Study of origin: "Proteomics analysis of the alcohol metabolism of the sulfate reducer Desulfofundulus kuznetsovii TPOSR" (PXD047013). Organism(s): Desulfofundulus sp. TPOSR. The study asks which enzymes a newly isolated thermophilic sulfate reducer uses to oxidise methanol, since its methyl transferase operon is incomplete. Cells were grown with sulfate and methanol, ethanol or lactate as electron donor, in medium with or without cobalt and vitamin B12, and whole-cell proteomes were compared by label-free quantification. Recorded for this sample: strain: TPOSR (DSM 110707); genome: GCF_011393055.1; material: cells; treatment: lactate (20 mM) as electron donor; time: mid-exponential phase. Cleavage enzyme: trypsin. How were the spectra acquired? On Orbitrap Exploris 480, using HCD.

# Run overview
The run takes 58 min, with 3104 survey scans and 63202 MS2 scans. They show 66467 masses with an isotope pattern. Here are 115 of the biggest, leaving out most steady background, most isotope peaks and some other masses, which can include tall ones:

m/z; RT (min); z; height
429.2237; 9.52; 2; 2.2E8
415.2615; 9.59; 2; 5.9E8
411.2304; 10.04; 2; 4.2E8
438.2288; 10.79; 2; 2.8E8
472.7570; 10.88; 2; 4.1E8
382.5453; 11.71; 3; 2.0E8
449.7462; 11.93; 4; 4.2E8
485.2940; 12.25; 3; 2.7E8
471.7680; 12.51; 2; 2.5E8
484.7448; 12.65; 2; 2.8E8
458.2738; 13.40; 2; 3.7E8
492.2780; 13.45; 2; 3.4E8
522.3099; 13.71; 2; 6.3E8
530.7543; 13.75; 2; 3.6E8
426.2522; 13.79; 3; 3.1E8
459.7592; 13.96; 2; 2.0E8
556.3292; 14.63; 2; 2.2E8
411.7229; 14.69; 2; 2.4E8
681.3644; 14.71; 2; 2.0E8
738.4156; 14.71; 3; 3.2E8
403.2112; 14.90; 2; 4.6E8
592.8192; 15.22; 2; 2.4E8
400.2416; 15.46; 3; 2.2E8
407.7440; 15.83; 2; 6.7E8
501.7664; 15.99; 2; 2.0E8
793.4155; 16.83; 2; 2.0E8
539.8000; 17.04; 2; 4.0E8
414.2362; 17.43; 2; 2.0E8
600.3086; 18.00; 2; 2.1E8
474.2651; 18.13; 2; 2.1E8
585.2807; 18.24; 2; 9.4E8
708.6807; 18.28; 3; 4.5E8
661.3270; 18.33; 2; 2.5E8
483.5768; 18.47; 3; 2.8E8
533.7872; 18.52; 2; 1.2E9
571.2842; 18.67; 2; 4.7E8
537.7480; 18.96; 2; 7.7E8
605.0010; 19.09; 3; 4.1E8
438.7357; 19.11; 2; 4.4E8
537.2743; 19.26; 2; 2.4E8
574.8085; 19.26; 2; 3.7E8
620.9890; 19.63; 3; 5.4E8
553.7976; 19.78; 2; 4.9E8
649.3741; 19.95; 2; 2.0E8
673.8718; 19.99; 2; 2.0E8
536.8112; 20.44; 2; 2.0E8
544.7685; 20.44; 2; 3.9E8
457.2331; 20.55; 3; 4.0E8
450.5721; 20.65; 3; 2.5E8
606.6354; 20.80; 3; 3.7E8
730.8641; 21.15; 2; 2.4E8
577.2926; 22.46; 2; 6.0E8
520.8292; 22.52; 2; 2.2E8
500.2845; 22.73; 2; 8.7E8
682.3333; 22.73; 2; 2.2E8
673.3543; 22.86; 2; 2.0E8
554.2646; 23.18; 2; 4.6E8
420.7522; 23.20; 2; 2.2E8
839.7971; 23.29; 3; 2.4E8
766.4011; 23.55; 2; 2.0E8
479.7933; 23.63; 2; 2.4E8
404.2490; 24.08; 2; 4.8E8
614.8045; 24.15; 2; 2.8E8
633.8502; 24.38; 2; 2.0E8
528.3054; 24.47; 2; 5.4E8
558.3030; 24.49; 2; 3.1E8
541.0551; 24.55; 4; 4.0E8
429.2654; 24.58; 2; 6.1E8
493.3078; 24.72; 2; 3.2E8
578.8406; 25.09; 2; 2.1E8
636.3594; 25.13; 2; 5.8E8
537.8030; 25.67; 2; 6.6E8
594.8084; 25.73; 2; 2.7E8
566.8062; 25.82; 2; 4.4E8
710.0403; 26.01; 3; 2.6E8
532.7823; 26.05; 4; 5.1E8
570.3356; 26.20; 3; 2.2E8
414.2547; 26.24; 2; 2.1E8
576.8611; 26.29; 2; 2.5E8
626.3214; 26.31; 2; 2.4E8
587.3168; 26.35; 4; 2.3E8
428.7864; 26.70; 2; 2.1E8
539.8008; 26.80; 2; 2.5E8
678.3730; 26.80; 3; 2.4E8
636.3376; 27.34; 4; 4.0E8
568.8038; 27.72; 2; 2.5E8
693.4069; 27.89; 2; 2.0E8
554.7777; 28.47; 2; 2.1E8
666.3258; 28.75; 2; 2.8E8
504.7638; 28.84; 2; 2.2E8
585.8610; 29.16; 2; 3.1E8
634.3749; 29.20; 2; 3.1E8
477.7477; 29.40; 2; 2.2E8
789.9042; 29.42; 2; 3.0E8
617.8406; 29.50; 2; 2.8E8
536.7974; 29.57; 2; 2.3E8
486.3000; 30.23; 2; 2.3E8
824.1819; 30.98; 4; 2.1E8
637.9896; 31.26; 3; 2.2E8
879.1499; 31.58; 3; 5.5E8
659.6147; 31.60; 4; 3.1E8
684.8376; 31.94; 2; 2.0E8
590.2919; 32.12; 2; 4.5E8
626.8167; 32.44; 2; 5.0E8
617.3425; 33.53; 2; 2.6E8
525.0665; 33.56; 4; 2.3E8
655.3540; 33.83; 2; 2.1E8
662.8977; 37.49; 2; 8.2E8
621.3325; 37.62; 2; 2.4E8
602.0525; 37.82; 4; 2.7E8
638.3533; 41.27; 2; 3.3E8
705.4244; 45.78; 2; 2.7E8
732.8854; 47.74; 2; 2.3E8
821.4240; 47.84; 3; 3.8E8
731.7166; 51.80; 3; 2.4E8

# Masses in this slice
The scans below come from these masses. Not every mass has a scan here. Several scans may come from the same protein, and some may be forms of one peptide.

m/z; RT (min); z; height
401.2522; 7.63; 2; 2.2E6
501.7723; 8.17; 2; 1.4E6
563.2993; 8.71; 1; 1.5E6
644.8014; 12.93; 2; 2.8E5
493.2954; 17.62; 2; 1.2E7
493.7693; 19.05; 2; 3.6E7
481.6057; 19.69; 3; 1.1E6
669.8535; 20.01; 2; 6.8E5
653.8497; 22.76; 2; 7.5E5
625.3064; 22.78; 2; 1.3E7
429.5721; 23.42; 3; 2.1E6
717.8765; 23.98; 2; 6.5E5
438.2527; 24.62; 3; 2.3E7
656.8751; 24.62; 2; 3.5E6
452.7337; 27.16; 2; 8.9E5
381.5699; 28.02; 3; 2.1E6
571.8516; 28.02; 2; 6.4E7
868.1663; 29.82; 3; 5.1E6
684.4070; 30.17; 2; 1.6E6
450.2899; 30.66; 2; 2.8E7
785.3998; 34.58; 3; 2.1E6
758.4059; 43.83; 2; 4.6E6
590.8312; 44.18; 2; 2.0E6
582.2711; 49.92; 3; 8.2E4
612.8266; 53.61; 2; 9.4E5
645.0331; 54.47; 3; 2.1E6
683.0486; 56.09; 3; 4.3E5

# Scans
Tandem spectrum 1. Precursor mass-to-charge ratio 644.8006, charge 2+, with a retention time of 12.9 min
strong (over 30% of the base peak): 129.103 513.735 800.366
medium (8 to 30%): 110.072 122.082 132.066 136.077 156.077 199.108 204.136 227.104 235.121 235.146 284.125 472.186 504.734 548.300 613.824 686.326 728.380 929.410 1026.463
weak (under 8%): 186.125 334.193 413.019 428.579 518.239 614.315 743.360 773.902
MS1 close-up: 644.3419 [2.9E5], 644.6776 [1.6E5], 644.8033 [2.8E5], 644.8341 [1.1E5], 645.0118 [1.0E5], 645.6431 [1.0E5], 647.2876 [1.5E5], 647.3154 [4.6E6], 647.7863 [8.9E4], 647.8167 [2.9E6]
Best candidate: YVPEGGPAGGDGGR
Confidence in the match: highly likely, 90%
Alternatives: -
Source protein: GTPase Obg (obg, A0A1M6FI30, Desulfofundulus thermosubterraneus)
Identified fragments: 513.735 y12 2+ | 800.366 y10 | 1026.463 y12 | 235.146 a2 | 929.410 y11 | 136.077 imm(Y) | 227.104 int(PE) | 504.734 y12-H2O 2+ | 686.326 y8 | 284.125 int(PEG) | 199.108 int(PE-CO)

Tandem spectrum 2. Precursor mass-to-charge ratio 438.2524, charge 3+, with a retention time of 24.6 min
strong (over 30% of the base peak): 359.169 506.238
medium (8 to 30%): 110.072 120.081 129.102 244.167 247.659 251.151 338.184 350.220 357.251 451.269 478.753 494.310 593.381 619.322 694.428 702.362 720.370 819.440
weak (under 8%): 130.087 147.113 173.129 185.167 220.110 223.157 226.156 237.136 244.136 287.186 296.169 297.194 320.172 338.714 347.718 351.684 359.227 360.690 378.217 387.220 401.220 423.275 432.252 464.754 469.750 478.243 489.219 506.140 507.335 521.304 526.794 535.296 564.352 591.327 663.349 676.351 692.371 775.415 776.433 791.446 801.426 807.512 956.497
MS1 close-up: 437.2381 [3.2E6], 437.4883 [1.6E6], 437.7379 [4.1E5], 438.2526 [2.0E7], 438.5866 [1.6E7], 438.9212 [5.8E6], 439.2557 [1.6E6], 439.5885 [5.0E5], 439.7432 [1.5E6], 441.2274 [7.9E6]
Best candidate: RSDFITVHLPK
Confidence in the match: almost certain, 99%
Alternatives: -
Source protein: D-3-phosphoglycerate dehydrogenase (SAMN02745219_03140, A0A1M6LFM6, Desulfofundulus thermosubterraneus)
Identified fragments: 506.238 b4 | 359.169 b3 | 694.428 y6 | 110.072 imm(H) | 619.322 b5 | 338.184 int(TVH) | 451.269 int(ITVH) | 244.167 y2 | 251.151 int(HL) | 120.081 imm(F) | 819.440 b7 | 478.753 b8 2+ | 494.310 y4 | 720.370 b6 | 247.659 y4 2+ | 350.220 int(VHL) | 702.362 b6-H2O | 593.381 y5 | 357.251 y3 | 129.102 y1-H2O | 223.157 int(HL-CO) | 591.327 a5 | 147.113 y1 | 791.446 a7 | 347.718 y6 2+ | 237.136 int(VH) | 130.087 y1-NH3 | 478.243 a4 | 297.194 y5 2+ | 226.156 y2-H2O | 535.296 b9 2+ | 360.690 b6 2+ | 432.252 precursor-H2O 3+ | 469.750 b8-H2O 2+ | 351.684 b6-H2O 2+ | 801.426 b7-H2O | 956.497 b8 | 692.371 a6 | 320.172 int(TVH-H2O) | 401.220 b7-H2O 2+ | 807.512 y7 | 338.714 y6-H2O 2+ | 526.794 y9-NH3 2+

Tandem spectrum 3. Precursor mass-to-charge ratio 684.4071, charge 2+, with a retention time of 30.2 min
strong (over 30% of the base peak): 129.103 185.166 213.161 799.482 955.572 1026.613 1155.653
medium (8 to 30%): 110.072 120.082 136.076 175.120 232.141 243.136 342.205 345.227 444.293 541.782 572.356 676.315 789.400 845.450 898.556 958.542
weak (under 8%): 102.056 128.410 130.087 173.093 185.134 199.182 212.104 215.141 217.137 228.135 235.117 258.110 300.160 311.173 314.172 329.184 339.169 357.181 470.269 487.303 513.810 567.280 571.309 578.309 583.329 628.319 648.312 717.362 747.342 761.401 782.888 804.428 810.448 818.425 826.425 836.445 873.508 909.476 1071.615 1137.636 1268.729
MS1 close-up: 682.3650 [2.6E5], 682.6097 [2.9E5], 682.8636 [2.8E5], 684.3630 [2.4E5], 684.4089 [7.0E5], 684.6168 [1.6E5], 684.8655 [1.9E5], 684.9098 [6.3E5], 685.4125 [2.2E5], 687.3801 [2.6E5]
Best candidate: VIEAGVNLQVIGR
Confidence in the match: almost certain, 99%
Alternatives: -
Source protein: D-3-phosphoglycerate dehydrogenase (SAMN02745219_03140, A0A1M6LFM6, Desulfofundulus thermosubterraneus)
Identified fragments: 1155.653 y11 | 185.166 a2 | 955.572 y9 | 1026.613 y10 | 799.482 y7 | 213.161 b2 | 572.356 y5 | 342.205 b3 | 232.141 y2 | 898.556 y8 | 444.293 y4 | 175.120 y1 | 345.227 y3 | 243.136 int(IE) | 1137.636 y11-H2O | 357.181 int(EAGV) | 102.056 imm(E) | 228.135 int(NL) | 1268.729 y12 | 258.110 int(EAG) | 215.141 int(IE-CO) | 314.172 int(IEA) | 513.810 y10 2+ | 470.269 b5

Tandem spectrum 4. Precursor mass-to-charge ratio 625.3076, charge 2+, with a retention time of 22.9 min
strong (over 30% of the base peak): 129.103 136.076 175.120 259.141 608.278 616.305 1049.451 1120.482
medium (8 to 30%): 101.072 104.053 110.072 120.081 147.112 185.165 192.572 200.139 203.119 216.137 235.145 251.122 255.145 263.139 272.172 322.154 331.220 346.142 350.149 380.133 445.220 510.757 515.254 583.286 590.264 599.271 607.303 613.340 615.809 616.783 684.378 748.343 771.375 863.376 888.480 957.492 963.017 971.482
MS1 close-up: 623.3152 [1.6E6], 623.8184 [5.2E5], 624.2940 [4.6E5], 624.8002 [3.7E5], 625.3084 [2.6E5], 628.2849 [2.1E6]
Best candidate: no confident match

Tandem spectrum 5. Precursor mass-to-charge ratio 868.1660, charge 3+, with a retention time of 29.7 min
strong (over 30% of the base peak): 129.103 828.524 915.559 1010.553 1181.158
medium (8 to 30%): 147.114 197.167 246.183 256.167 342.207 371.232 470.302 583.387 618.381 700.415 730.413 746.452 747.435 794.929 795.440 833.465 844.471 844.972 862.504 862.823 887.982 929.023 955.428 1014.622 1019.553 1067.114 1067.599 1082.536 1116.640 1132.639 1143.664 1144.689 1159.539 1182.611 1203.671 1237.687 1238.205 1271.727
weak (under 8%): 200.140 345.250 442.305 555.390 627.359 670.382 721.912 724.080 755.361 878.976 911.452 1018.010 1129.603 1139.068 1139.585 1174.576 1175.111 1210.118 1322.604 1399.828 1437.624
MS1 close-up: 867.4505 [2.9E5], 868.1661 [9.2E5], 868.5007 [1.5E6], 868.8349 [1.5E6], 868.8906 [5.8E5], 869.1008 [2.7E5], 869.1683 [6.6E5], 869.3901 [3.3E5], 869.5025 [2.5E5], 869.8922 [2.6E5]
Best candidate: KIEVIYSGELAKQEVSPITTAVVK
Confidence in the match: almost certain, 99%
Alternatives: -
Source protein: D-3-phosphoglycerate dehydrogenase (SAMN02745219_03140, A0A1M6LFM6, Desulfofundulus thermosubterraneus)
Identified fragments: 129.103 y1-H2O | 915.559 y9 | 828.524 y8 | 1010.553 y19 2+ | 1181.158 y22 2+ | 1271.727 y12 | 1203.671 b11 | 1014.622 y10 | 583.387 b5 | 1143.664 y11 | 1067.114 y20 2+ | 246.183 y2 | 1019.553 b9 | 1116.640 y21 2+ | 700.415 y13 2+ | 862.504 precursor-NH3 3+ | 147.114 y1 | 1132.639 b10 | 794.929 b14 2+ | 470.302 b4 | 746.452 b6 | 730.413 b13 2+ | 929.023 y18 2+ | 887.982 b16 2+ | 844.972 b15 2+ isotope | 618.381 y6 | 1237.687 y23 2+ | 844.471 b15 2+ | 371.232 b3 | 833.465 b7 | 342.207 int(IEV) | 555.390 a5 | 878.976 b16-H2O 2+ | 200.140 int(AK) | 721.912 b13-NH3 2+ | 1399.828 y13 | 442.305 a4 | 345.250 y3 | 1129.603 b21 2+ | 627.359 y12-H2O 2+

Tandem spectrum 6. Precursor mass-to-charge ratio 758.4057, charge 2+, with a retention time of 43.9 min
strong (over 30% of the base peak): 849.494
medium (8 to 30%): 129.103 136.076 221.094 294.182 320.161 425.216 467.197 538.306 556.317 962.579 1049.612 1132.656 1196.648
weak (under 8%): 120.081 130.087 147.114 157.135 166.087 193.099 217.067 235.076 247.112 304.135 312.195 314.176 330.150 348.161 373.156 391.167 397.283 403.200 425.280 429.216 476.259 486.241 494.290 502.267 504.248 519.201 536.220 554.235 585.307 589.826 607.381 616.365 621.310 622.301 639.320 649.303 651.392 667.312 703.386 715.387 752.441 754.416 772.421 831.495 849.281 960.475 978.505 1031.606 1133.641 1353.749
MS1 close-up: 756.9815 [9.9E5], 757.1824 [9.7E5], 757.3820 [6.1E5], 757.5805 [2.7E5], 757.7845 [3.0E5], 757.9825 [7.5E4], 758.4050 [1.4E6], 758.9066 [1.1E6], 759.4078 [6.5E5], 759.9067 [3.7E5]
Best candidate: YGVM[Oxidation]SIPTLIMFK
Confidence in the match: almost certain, 99%
Alternatives: -
Source protein: Thioredoxin (SAMN02745219_02270, A0A1M6ICE5, Desulfofundulus thermosubterraneus)
Identified fragments: 849.494 y7 | 1049.612 y9 | 320.161 b3 | 221.094 b2 | 1196.648 y10 | 467.197 b4 | 294.182 y2 | 136.076 imm(Y) | 538.306 y4 | 962.579 y8 | 1132.656 y10-CH4SO | 556.317 int(PTLIM) | 129.103 y1-H2O | 403.200 b4-CH4SO | 639.320 a6 | 649.303 b6-H2O | 703.386 int(PTLIMF) | 147.114 y1 | 304.135 int(GVM[Oxidation]) | 348.161 int(M[Oxidation]SI) | 425.280 int(IPTL) | 536.220 b5-H2O | 235.076 int(M[Oxidation]S) | 312.195 int(IPT) | 247.112 int(VM[Oxidation]) | 330.150 int(M[Oxidation]SI-H2O) | 120.081 imm(F) | 651.392 y5 | 130.087 y1-NH3 | 752.441 y6 | 1031.606 y9-H2O | 391.167 int(GVM[Oxidation]S) | 554.235 b5 | 667.312 b6 | 589.826 y10-H2O 2+ | 217.067 int(M[Oxidation]S-H2O) | 978.505 b9 | 193.099 a2

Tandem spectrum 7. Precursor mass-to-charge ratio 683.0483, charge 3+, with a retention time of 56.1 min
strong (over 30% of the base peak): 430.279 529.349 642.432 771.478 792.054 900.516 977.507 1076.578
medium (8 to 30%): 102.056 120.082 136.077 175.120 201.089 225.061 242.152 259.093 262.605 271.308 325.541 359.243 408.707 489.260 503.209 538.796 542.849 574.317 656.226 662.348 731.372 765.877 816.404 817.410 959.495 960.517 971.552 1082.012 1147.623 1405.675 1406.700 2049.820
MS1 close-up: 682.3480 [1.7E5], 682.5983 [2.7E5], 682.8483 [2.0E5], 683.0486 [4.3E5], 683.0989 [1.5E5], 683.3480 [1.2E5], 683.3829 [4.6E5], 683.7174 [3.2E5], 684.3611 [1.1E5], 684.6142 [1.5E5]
Best candidate: EAQLHVALDVAEEIVAALR
Confidence in the match: almost certain, 99%
Alternatives: -
Source protein: D-3-phosphoglycerate dehydrogenase (SAMN02745219_03140, A0A1M6LFM6, Desulfofundulus thermosubterraneus)
Identified fragments: 529.349 y5 | 430.279 y4 | 977.507 b9 | 642.432 y6 | 900.516 y8 | 771.478 y7 | 1076.578 b10 | 242.152 int(QL) | 359.243 y3 | 971.552 y9 | 201.089 b2 | 175.120 y1 | 538.796 b10 2+ | 489.260 b9 2+ | 1147.623 b11 | 959.495 b9-H2O | 259.093 int(EE) | 574.317 b11 2+ | 102.056 a1

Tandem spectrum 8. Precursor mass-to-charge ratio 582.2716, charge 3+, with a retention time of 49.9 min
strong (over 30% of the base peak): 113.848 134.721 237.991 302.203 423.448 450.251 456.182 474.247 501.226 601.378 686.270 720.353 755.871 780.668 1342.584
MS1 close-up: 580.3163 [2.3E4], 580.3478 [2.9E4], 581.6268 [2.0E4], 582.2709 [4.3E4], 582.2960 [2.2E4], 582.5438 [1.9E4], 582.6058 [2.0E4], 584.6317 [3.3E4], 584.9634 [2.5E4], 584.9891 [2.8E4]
Best candidate: not identified

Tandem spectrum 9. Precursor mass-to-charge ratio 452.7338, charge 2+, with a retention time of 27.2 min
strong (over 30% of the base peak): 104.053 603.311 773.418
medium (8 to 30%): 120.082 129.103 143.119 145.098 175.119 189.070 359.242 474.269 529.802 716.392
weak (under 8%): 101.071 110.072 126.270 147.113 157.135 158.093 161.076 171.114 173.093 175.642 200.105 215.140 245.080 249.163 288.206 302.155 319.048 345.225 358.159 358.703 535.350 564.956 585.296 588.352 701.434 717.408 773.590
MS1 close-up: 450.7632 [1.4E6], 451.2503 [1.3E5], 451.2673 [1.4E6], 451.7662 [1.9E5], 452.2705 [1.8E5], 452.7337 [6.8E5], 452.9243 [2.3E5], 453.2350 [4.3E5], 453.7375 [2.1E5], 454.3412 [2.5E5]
Best candidate: MGLEDALR
Confidence in the match: almost certain, 99%
Alternatives: -
Source protein: GTPase Obg (obg, A0A1M6FI30, Desulfofundulus thermosubterraneus)
Identified fragments: 773.418 y7 | 104.053 imm(M) | 603.311 y5 | 716.392 y6 | 474.269 y4 | 175.119 y1 | 189.070 b2 | 359.242 y3 | 143.119 int(GL-CO) | 302.155 b3 | 161.076 a2 | 158.093 y1-NH3 | 171.114 int(GL) | 245.080 int(ED) | 358.703 y6 2+ | 585.296 y5-H2O | 288.206 y2

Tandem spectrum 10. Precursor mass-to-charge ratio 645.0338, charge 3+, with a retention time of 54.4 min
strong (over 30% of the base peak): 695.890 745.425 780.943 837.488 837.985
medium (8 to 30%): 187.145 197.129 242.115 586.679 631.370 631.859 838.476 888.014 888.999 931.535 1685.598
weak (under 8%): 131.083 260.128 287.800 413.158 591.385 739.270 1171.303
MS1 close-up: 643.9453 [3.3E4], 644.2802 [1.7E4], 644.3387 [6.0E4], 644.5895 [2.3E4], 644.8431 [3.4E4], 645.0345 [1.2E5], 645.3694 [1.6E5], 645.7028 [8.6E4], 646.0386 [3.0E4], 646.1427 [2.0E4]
Best candidate: ASTLAVELVSLEELFRR
Confidence in the match: highly likely, 90%
Alternatives: -
Source protein: D-3-phosphoglycerate dehydrogenase (SAMN02745219_03140, A0A1M6LFM6, Desulfofundulus thermosubterraneus)
Identified fragments: 780.943 y13 2+ | 745.425 y12 2+ | 695.890 y11 2+ | 837.985 y14 2+ isotope | 837.488 y14 2+ | 888.014 y15 2+ | 242.115 b3-H2O | 631.370 y10 2+ | 931.535 y16 2+ | 260.128 b3 | 131.083 a2 | 591.385 y4

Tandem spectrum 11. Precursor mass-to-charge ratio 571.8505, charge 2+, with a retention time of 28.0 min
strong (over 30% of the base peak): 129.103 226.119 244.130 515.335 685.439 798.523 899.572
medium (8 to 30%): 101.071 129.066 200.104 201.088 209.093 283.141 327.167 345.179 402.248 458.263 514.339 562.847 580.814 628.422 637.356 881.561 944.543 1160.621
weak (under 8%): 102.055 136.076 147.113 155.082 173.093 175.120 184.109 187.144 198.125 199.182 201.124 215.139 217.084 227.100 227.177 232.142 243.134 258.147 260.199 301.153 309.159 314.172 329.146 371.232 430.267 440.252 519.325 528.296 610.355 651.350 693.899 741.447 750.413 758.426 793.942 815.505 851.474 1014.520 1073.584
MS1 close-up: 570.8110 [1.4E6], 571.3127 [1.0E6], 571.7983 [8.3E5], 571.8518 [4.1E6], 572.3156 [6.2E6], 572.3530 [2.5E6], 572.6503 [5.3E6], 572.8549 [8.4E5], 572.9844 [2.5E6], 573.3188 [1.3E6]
Best candidate: DKTLGIIGLGR
Confidence in the match: almost certain, 99%
Alternatives: -
Source protein: D-3-phosphoglycerate dehydrogenase (SAMN02745219_03140, A0A1M6LFM6, Desulfofundulus thermosubterraneus)
Identified fragments: 685.439 y7 | 899.572 y9 | 798.523 y8 | 244.130 b2 | 226.119 b2-H2O | 515.335 y5 | 402.248 y4 | 345.179 b3 | 628.422 y6 | 881.561 y9-H2O | 562.847 precursor-H2O 2+ | 327.167 b3-H2O | 514.339 y10 2+ | 458.263 b4 | 199.182 int(II-CO) | 215.139 int(TL) | 440.252 b4-H2O | 175.120 y1 | 232.142 y2 | 430.267 a4 | 187.144 int(TL-CO) | 741.447 b7 | 371.232 b7 2+ | 227.100 b2-NH3 | 258.147 b5 2+ | 227.177 int(II) | 610.355 b6-H2O

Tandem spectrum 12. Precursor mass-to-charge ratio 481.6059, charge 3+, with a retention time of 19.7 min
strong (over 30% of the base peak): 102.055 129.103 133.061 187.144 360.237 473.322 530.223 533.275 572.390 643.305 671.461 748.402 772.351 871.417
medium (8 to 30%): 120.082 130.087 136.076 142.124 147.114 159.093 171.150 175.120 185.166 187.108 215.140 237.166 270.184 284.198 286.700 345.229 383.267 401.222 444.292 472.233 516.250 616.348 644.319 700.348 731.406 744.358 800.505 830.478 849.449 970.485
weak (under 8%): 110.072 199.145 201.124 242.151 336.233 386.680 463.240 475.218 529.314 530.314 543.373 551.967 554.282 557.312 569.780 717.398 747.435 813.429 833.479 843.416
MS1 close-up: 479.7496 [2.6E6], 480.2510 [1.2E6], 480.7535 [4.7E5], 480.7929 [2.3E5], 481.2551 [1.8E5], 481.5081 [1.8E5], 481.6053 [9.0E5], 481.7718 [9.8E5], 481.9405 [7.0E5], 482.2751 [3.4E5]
Best candidate: REEDIEVVIGRK
Confidence in the match: almost certain, 99%
Alternatives: -
Source protein: D-3-phosphoglycerate dehydrogenase (SAMN02745219_03140, A0A1M6LFM6, Desulfofundulus thermosubterraneus)
Identified fragments: 772.351 b6 | 473.322 y4 | 530.223 b4 | 572.390 y5 | 643.305 b5 | 871.417 b7 | 360.237 y3 | 129.103 y1-H2O | 671.461 y6 | 102.055 imm(E) | 286.700 y5 2+ | 270.184 int(VIG) | 147.114 y1 | 970.485 b8 | 130.087 y1-NH3 | 744.358 a6 | 800.505 y7 | 171.150 int(VV-CO) | 237.166 y4 2+ | 386.680 b6 2+ | 336.233 y6 2+ | 199.145 int(VV)

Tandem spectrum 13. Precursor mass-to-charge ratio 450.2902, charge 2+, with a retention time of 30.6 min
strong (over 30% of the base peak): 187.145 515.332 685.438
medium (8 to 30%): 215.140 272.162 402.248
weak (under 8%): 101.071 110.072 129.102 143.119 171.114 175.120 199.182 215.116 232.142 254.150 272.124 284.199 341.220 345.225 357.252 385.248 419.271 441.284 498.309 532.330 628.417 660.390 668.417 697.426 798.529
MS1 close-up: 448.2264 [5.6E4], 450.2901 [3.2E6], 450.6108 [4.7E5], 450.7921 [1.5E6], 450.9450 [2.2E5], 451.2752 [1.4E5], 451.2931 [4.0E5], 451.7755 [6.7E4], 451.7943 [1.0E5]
Compared with scan 11, this peptide measures about 243.12 Da lighter. Recurring here: scan 11's y1, y2, y4, y5, y6, y7 and y8. Moved by the same mass: that scan's b4 to 215.140 (b2 here).
Best candidate: TLGIIGLGR
Confidence in the match: almost certain, 99%
Alternatives: -
Source protein: D-3-phosphoglycerate dehydrogenase (SAMN02745219_03140, A0A1M6LFM6, Desulfofundulus thermosubterraneus)
Identified fragments: 685.438 y7 | 187.145 a2 | 515.332 y5 | 402.248 y4 | 272.162 b3 | 215.140 b2 | 628.417 y6 | 143.119 int(LG-CO) | 357.252 a4 | 385.248 b4 | 175.120 y1 | 798.529 y8 | 171.114 int(LG) | 284.199 int(LGI) | 232.142 y2 | 345.225 y3 | 498.309 y5-NH3 | 254.150 b3-H2O | 668.417 y7-NH3 | 341.220 int(GIIG) | 215.116 y2-NH3 | 441.284 precursor-H2O 2+

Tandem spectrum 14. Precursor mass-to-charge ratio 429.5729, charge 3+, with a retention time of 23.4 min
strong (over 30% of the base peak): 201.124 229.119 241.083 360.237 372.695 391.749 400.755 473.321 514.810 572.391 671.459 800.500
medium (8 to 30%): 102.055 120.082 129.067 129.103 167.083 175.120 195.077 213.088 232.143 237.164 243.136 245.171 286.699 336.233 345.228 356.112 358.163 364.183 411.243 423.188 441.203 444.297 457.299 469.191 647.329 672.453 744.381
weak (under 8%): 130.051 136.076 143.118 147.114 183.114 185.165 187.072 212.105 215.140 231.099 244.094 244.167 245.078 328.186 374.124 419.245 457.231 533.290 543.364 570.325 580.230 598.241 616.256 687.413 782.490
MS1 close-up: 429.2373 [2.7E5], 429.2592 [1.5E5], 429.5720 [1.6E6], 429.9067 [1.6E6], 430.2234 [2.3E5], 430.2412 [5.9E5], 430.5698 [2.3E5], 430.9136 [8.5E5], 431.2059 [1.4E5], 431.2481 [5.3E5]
Compared with scan 12, this peptide measures about 156.10 Da lighter. Recurring here: scan 12's y3, y4, y4 2+, y5, y5 2+, y6, y6 2+ and y7. Moved by the same mass: that scan's b4 to 374.124 (b3 here).
Best candidate: EEDIEVVIGRK
Confidence in the match: almost certain, 99%
Alternatives: -
Source protein: D-3-phosphoglycerate dehydrogenase (SAMN02745219_03140, A0A1M6LFM6, Desulfofundulus thermosubterraneus)
Identified fragments: 473.321 y4 | 572.391 y5 | 201.124 int(DI-CO) | 360.237 y3 | 671.459 y6 | 391.749 y7-H2O 2+ | 241.083 b2-H2O | 400.755 y7 2+ | 800.500 y7 | 229.119 int(DI) | 514.810 y9 2+ | 358.163 int(EDI) | 102.055 a1 | 469.191 b4-H2O | 286.699 y5 2+ | 457.299 y8 2+ | 336.233 y6 2+ | 243.136 int(IE) | 237.164 y4 2+ | 129.103 y1-H2O | 356.112 b3-H2O | 231.099 a2 | 570.325 y10-H2O 2+ | 457.231 int(DIEV) | 215.140 int(IE-CO) | 147.114 y1 | 782.490 y7-H2O | 598.241 b5-H2O | 328.186 int(EVV) | 245.078 int(ED) | 374.124 b3

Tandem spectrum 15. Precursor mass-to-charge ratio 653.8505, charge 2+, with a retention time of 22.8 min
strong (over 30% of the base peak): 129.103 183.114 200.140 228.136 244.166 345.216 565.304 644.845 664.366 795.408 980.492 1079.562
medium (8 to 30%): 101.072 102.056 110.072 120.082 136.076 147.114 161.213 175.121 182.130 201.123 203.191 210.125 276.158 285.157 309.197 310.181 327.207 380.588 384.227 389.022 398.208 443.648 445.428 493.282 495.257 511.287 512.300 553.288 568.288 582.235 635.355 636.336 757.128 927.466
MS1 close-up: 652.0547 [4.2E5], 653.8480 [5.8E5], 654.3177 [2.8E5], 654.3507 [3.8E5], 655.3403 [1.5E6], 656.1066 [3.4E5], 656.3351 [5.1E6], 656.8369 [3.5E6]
Best candidate: QVVGQMVGYTPK
Confidence in the match: almost certain, 99%
Alternatives: -
Source protein: Thioredoxin (SAMN02745219_02270, A0A1M6ICE5, Desulfofundulus thermosubterraneus)
Identified fragments: 200.140 a2 | 980.492 y9 | 644.845 precursor-H2O 2+ | 1079.562 y10 | 244.166 y2 | 565.304 y5 | 129.103 y1-H2O | 228.136 b2 | 795.408 y7 | 664.366 y6 | 345.216 y3 | 147.114 y1 | 210.125 b2-H2O | 136.076 imm(Y) | 398.208 y7 2+ | 285.157 int(VGQ) | 310.181 b3-NH3 | 384.227 b4 | 495.257 b5-NH3 | 101.072 a1 | 327.207 b3 | 309.197 b3-H2O

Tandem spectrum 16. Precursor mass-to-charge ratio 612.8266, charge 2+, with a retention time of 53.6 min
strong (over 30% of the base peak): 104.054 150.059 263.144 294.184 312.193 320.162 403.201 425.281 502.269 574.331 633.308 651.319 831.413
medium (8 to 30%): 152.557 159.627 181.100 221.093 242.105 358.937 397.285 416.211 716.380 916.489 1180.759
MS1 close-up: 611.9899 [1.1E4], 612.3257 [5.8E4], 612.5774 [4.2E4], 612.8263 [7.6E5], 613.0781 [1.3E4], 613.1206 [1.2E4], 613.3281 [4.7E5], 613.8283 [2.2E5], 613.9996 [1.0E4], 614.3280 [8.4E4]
Best candidate: YGVMSIPTLIM
Confidence in the match: almost certain, 99%
Alternatives: -
Source protein: Thioredoxin (SAMN02745219_02270, A0A1M6ICE5, Desulfofundulus thermosubterraneus)
Identified fragments: 150.059 y1 | 263.144 y2 | 831.413 b8-H2O | 574.331 y5 | 651.319 b6 | 312.193 int(IPT) | 294.184 int(IPT-H2O) | 633.308 b6-H2O | 104.054 imm(M) | 425.281 int(IPTL) | 320.162 b3 | 221.093 b2

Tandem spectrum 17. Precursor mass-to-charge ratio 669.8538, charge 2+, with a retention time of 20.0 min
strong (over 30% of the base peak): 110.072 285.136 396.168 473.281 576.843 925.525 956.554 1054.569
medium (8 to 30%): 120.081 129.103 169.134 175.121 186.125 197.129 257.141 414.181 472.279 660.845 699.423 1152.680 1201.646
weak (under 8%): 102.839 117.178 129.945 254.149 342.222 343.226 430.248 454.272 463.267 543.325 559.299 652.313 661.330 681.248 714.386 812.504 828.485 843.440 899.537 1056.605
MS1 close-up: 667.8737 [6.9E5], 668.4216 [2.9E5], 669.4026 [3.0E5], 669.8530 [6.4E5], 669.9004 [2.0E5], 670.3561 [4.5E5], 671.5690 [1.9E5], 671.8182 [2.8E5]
Best candidate: HFEPGVLAQANR
Confidence in the match: highly likely, 90%
Alternatives: -
Source protein: Mg-protoporphyrin IX chelatase (SAMN02745219_01188, A0A1M6EGB9, Desulfofundulus thermosubterraneus)
Identified fragments: 925.525 y9 | 396.168 b3-H2O | 1054.569 y10 | 285.136 b2 | 110.072 imm(H) | 1201.646 y11 | 257.141 a2 | 414.181 b3 | 660.845 precursor-H2O 2+ | 175.121 y1 | 120.081 imm(F) | 463.267 y9 2+ | 828.485 y8 | 559.299 y5

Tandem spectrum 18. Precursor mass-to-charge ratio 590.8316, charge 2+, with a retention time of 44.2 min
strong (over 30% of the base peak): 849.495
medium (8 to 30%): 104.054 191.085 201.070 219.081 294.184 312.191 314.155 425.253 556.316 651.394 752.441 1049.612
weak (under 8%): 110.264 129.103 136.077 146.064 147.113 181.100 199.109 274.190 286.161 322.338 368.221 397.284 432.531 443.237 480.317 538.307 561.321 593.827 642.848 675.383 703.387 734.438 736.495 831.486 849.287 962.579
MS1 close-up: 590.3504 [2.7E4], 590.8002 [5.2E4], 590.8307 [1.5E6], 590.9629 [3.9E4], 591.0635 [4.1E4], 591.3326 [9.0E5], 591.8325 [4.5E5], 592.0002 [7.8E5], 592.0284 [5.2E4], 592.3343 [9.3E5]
Compared with scan 6, this peptide measures about 335.15 Da lighter. The peaks in common include scan 6's y1, y2, y4, y5, y6, y7, y8 and y9. Moved by the same mass: that scan's b5 to 219.081 (b2 here).
Best candidate: MSIPTLIMFK
Confidence in the match: almost certain, 99%
Alternatives: -
Source protein: Thioredoxin (SAMN02745219_02270, A0A1M6ICE5, Desulfofundulus thermosubterraneus)
Identified fragments: 849.495 y7 | 219.081 b2 | 425.253 y7 2+ | 314.155 b3-H2O | 201.070 b2-H2O | 752.441 y6 | 104.054 imm(M) | 294.184 y2 | 191.085 a2 | 651.394 y5 | 312.191 int(IPT) | 556.316 int(PTLIM) | 1049.612 y9 | 538.307 y4 | 962.579 y8 | 147.113 y1 | 199.109 int(PT) | 703.387 int(PTLIMF) | 831.486 y7-H2O | 129.103 y1-H2O | 181.100 int(PT-H2O) | 734.438 y6-H2O

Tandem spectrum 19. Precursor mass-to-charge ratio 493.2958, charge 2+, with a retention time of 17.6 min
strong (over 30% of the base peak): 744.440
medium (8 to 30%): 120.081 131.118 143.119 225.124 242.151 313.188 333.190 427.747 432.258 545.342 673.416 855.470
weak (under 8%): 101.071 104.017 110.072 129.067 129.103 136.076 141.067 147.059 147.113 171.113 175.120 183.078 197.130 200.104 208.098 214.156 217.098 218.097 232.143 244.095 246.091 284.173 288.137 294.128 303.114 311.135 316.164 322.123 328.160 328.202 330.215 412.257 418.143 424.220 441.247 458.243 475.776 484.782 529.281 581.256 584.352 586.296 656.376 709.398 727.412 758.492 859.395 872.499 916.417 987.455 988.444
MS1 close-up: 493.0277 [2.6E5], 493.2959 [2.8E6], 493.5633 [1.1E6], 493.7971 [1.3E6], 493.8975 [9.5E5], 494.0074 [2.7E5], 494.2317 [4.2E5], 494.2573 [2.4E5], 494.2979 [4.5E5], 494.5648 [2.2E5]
Best candidate: LQAQLVTGR
Confidence in the match: almost certain, 99%
Alternatives: -
Source protein: D-3-phosphoglycerate dehydrogenase (SAMN02745219_03140, A0A1M6LFM6, Desulfofundulus thermosubterraneus)
Identified fragments: 744.440 y7 | 242.151 b2 | 545.342 y5 | 432.258 y4 | 855.470 y8-NH3 | 333.190 y3 | 427.747 y8-H2O 2+ | 225.124 b2-NH3 | 313.188 b3 | 872.499 y8 | 200.104 int(QA) | 656.376 y6-NH3 | 101.071 imm(Q) | 424.220 b4-NH3 | 214.156 a2 | 175.120 y1 | 232.143 y2 | 727.412 y7-NH3 | 484.782 precursor-NH3 2+ | 441.247 b4 | 316.164 y3-NH3 | 412.257 int(AQLV) | 328.160 int(QAQ) | 328.202 y6-H2O 2+

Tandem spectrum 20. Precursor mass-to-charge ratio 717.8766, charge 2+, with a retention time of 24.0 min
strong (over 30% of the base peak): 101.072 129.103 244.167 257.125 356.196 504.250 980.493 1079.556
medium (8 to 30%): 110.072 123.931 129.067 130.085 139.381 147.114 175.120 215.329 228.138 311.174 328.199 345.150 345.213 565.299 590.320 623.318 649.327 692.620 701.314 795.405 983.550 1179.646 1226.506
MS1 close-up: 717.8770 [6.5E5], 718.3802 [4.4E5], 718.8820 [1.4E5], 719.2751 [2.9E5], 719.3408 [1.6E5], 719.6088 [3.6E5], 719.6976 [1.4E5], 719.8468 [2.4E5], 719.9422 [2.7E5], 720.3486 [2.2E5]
Compared with scan 15, this peptide measures about 128.05 Da heavier. Recurring here: that scan's y1, y2, y3, y5, y7, y9 and y10. Shifted by that mass: scan 15's b2 to 356.196 (b4 here).
Best candidate: AGQVVGQMVGYTPK
Confidence in the match: almost certain, 99%
Alternatives: -
Source protein: Thioredoxin (SAMN02745219_02270, A0A1M6ICE5, Desulfofundulus thermosubterraneus)
Identified fragments: 257.125 b3 | 980.493 y9 | 129.103 y1-H2O | 1079.556 y10 | 101.072 a2 | 356.196 b4 | 244.167 y2 | 795.405 y7 | 328.199 a4 | 129.067 b2 | 147.114 y1 | 565.299 y5 | 345.213 y3 | 130.085 y1-NH3 | 623.318 b7-NH3

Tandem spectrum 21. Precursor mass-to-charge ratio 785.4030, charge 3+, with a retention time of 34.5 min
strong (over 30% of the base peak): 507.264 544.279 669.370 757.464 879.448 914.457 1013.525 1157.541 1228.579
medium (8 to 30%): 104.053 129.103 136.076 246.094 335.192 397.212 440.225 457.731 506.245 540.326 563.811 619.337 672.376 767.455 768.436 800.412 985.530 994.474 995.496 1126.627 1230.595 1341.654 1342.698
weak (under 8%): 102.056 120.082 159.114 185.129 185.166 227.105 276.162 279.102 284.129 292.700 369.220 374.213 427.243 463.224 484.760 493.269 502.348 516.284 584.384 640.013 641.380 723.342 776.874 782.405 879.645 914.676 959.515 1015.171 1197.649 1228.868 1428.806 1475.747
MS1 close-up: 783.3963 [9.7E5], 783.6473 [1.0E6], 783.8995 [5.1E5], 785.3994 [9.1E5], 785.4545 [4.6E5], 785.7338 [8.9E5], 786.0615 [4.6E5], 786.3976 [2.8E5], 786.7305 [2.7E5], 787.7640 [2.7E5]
Best candidate: RAQALEMNVIAYDPFINEEK isolated at M+3
Confidence in the match: highly likely, 90%
Alternatives: -
Source protein: a variant or close relative of D-3-phosphoglycerate dehydrogenase (SAMN02745219_03140, A0A1M6LFM6, Desulfofundulus thermosubterraneus)
Identified fragments: 914.457 b8 | 1013.525 b9 | 669.370 b6 | 507.264 b9 2+ | 985.530 a9 | 800.412 b7 | 136.076 imm(Y) | 457.731 b8 2+ | 540.326 b5 | 104.053 imm(M) | 129.103 y1-H2O | 246.094 int(MN) | 1342.698 b12-H2O | 335.192 b6 2+ | 563.811 b10 2+ | 1197.649 b11 | 782.405 b7-H2O | 1475.747 b13 | 427.243 b4 | 120.082 imm(F) | 641.380 a6 | 463.224 int(IAYD) | 185.129 int(AL) | 102.056 imm(E)

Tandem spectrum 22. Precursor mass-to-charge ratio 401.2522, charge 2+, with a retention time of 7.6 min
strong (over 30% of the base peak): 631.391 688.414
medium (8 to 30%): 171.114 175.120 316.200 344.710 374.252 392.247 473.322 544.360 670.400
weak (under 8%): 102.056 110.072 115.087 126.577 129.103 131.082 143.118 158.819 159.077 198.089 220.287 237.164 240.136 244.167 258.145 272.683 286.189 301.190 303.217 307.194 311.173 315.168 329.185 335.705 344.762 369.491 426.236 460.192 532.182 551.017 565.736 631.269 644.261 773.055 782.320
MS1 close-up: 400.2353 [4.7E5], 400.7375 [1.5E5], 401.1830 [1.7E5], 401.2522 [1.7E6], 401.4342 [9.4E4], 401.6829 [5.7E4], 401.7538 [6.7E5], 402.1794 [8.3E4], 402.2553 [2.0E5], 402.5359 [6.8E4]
Best candidate: IGSAVAKR
Confidence in the match: almost certain, 99%
Alternatives: -
Source protein: a variant or close relative of D-3-phosphoglycerate dehydrogenase (SAMN02745219_03140, A0A1M6LFM6, Desulfofundulus thermosubterraneus)
Identified fragments: 688.414 y7 | 631.391 y6 | 344.710 y7 2+ | 473.322 y4 | 171.114 b2 | 374.252 y3 | 316.200 y6 2+ | 544.360 y5 | 175.120 y1 | 392.247 precursor-H2O 2+ | 670.400 y7-H2O | 335.705 y7-H2O 2+ | 143.118 a2 | 307.194 y6-H2O 2+ | 258.145 b3 | 237.164 y4 2+ | 272.683 y5 2+ | 240.136 b3-H2O | 329.185 b4 | 303.217 y2 | 311.173 b4-H2O | 315.168 int(GSAV) | 131.082 int(SA-CO) | 301.190 a4 | 286.189 y2-NH3 | 159.077 int(SA)

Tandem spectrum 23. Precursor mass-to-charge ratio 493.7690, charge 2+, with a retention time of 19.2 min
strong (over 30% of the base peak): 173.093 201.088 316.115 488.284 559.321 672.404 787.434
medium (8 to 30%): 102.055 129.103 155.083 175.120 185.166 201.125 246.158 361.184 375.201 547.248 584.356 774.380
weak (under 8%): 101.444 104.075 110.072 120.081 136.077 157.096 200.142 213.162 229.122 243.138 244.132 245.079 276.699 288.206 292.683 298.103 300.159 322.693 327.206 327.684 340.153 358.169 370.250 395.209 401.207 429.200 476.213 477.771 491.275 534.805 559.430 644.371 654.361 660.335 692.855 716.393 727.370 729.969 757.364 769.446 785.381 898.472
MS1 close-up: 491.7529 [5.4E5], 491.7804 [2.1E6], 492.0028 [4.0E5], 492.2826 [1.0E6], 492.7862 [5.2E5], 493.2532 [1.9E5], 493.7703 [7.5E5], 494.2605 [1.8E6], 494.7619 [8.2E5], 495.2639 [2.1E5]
Best candidate: AENLALEAR
Confidence in the match: almost certain, 99%
Alternatives: -
Source protein: C_GCAxxG_C_C family protein (GFC01_07850, A0A6N7IQ42, Desulfofundulus thermobenzoicus)
Identified fragments: 559.321 y5 | 173.093 a2 | 201.088 b2 | 488.284 y4 | 672.404 y6 | 246.158 y2 | 102.055 imm(E) | 175.120 y1 | 375.201 y3 | 898.472 y8-NH3 | 298.103 b3-NH3 | 358.169 y3-NH3

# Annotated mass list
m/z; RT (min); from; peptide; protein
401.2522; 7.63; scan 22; IGSAVAKR; a variant or close relative of D-3-phosphoglycerate dehydrogenase (A0A1M6LFM6)
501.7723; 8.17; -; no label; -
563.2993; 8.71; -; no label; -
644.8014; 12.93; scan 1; YVPEGGPAGGDGGR; obg
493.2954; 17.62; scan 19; LQAQLVTGR; D-3-phosphoglycerate dehydrogenase (A0A1M6LFM6)
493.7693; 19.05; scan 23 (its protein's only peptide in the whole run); AENLALEAR; C_GCAxxG_C_C family protein (A0A6N7IQ42) (rests on one peptide)
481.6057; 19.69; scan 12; REEDIEVVIGRK; D-3-phosphoglycerate dehydrogenase (A0A1M6LFM6)
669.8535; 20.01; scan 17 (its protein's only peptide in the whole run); HFEPGVLAQANR; Mg-protoporphyrin IX chelatase (A0A1M6EGB9) (rests on one peptide)
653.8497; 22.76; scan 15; QVVGQMVGYTPK; Thioredoxin (A0A1M6ICE5)
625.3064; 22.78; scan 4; no label; -
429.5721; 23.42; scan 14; EEDIEVVIGRK; D-3-phosphoglycerate dehydrogenase (A0A1M6LFM6)
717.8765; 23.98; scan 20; AGQVVGQMVGYTPK; Thioredoxin (A0A1M6ICE5)
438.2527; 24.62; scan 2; RSDFITVHLPK; D-3-phosphoglycerate dehydrogenase (A0A1M6LFM6)
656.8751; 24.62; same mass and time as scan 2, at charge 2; RSDFITVHLPK; D-3-phosphoglycerate dehydrogenase (A0A1M6LFM6)
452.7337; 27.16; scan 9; MGLEDALR; obg
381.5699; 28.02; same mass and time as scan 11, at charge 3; DKTLGIIGLGR; D-3-phosphoglycerate dehydrogenase (A0A1M6LFM6)
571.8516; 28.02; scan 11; DKTLGIIGLGR; D-3-phosphoglycerate dehydrogenase (A0A1M6LFM6)
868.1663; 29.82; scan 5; KIEVIYSGELAKQEVSPITTAVVK; D-3-phosphoglycerate dehydrogenase (A0A1M6LFM6)
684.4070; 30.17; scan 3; VIEAGVNLQVIGR; D-3-phosphoglycerate dehydrogenase (A0A1M6LFM6)
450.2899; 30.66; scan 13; TLGIIGLGR; D-3-phosphoglycerate dehydrogenase (A0A1M6LFM6)
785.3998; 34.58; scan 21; RAQALEMNVIAYDPFINEEK isolated at M+3; a variant or close relative of D-3-phosphoglycerate dehydrogenase (A0A1M6LFM6)
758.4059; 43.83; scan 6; YGVM[Oxidation]SIPTLIMFK; Thioredoxin (A0A1M6ICE5)
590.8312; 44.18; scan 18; MSIPTLIMFK; Thioredoxin (A0A1M6ICE5)
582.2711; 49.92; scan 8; no label; -
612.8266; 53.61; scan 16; YGVMSIPTLIM; Thioredoxin (A0A1M6ICE5)
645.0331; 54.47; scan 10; ASTLAVELVSLEELFRR; D-3-phosphoglycerate dehydrogenase (A0A1M6LFM6)
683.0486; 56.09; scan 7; EAQLHVALDVAEEIVAALR; D-3-phosphoglycerate dehydrogenase (A0A1M6LFM6)

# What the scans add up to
- Scans 1 and 9: 2 peptides of GTPase Obg (obg, A0A1M6FI30, Desulfofundulus thermosubterraneus). These scans cover residues 38-51 and 404-411 of its 432 residues.
- Scans 2, 3, 5, 7, 10, 11, 12, 13, 14, 19, 21 and 22: 12 peptides of D-3-phosphoglycerate dehydrogenase (SAMN02745219_03140, A0A1M6LFM6, Desulfofundulus thermosubterraneus) or of its close relatives.
- Scans 6, 15, 16, 18 and 20: 5 peptides of Thioredoxin (SAMN02745219_02270, A0A1M6ICE5, Desulfofundulus thermosubterraneus). These scans cover residues 68-94 of its 105 residues.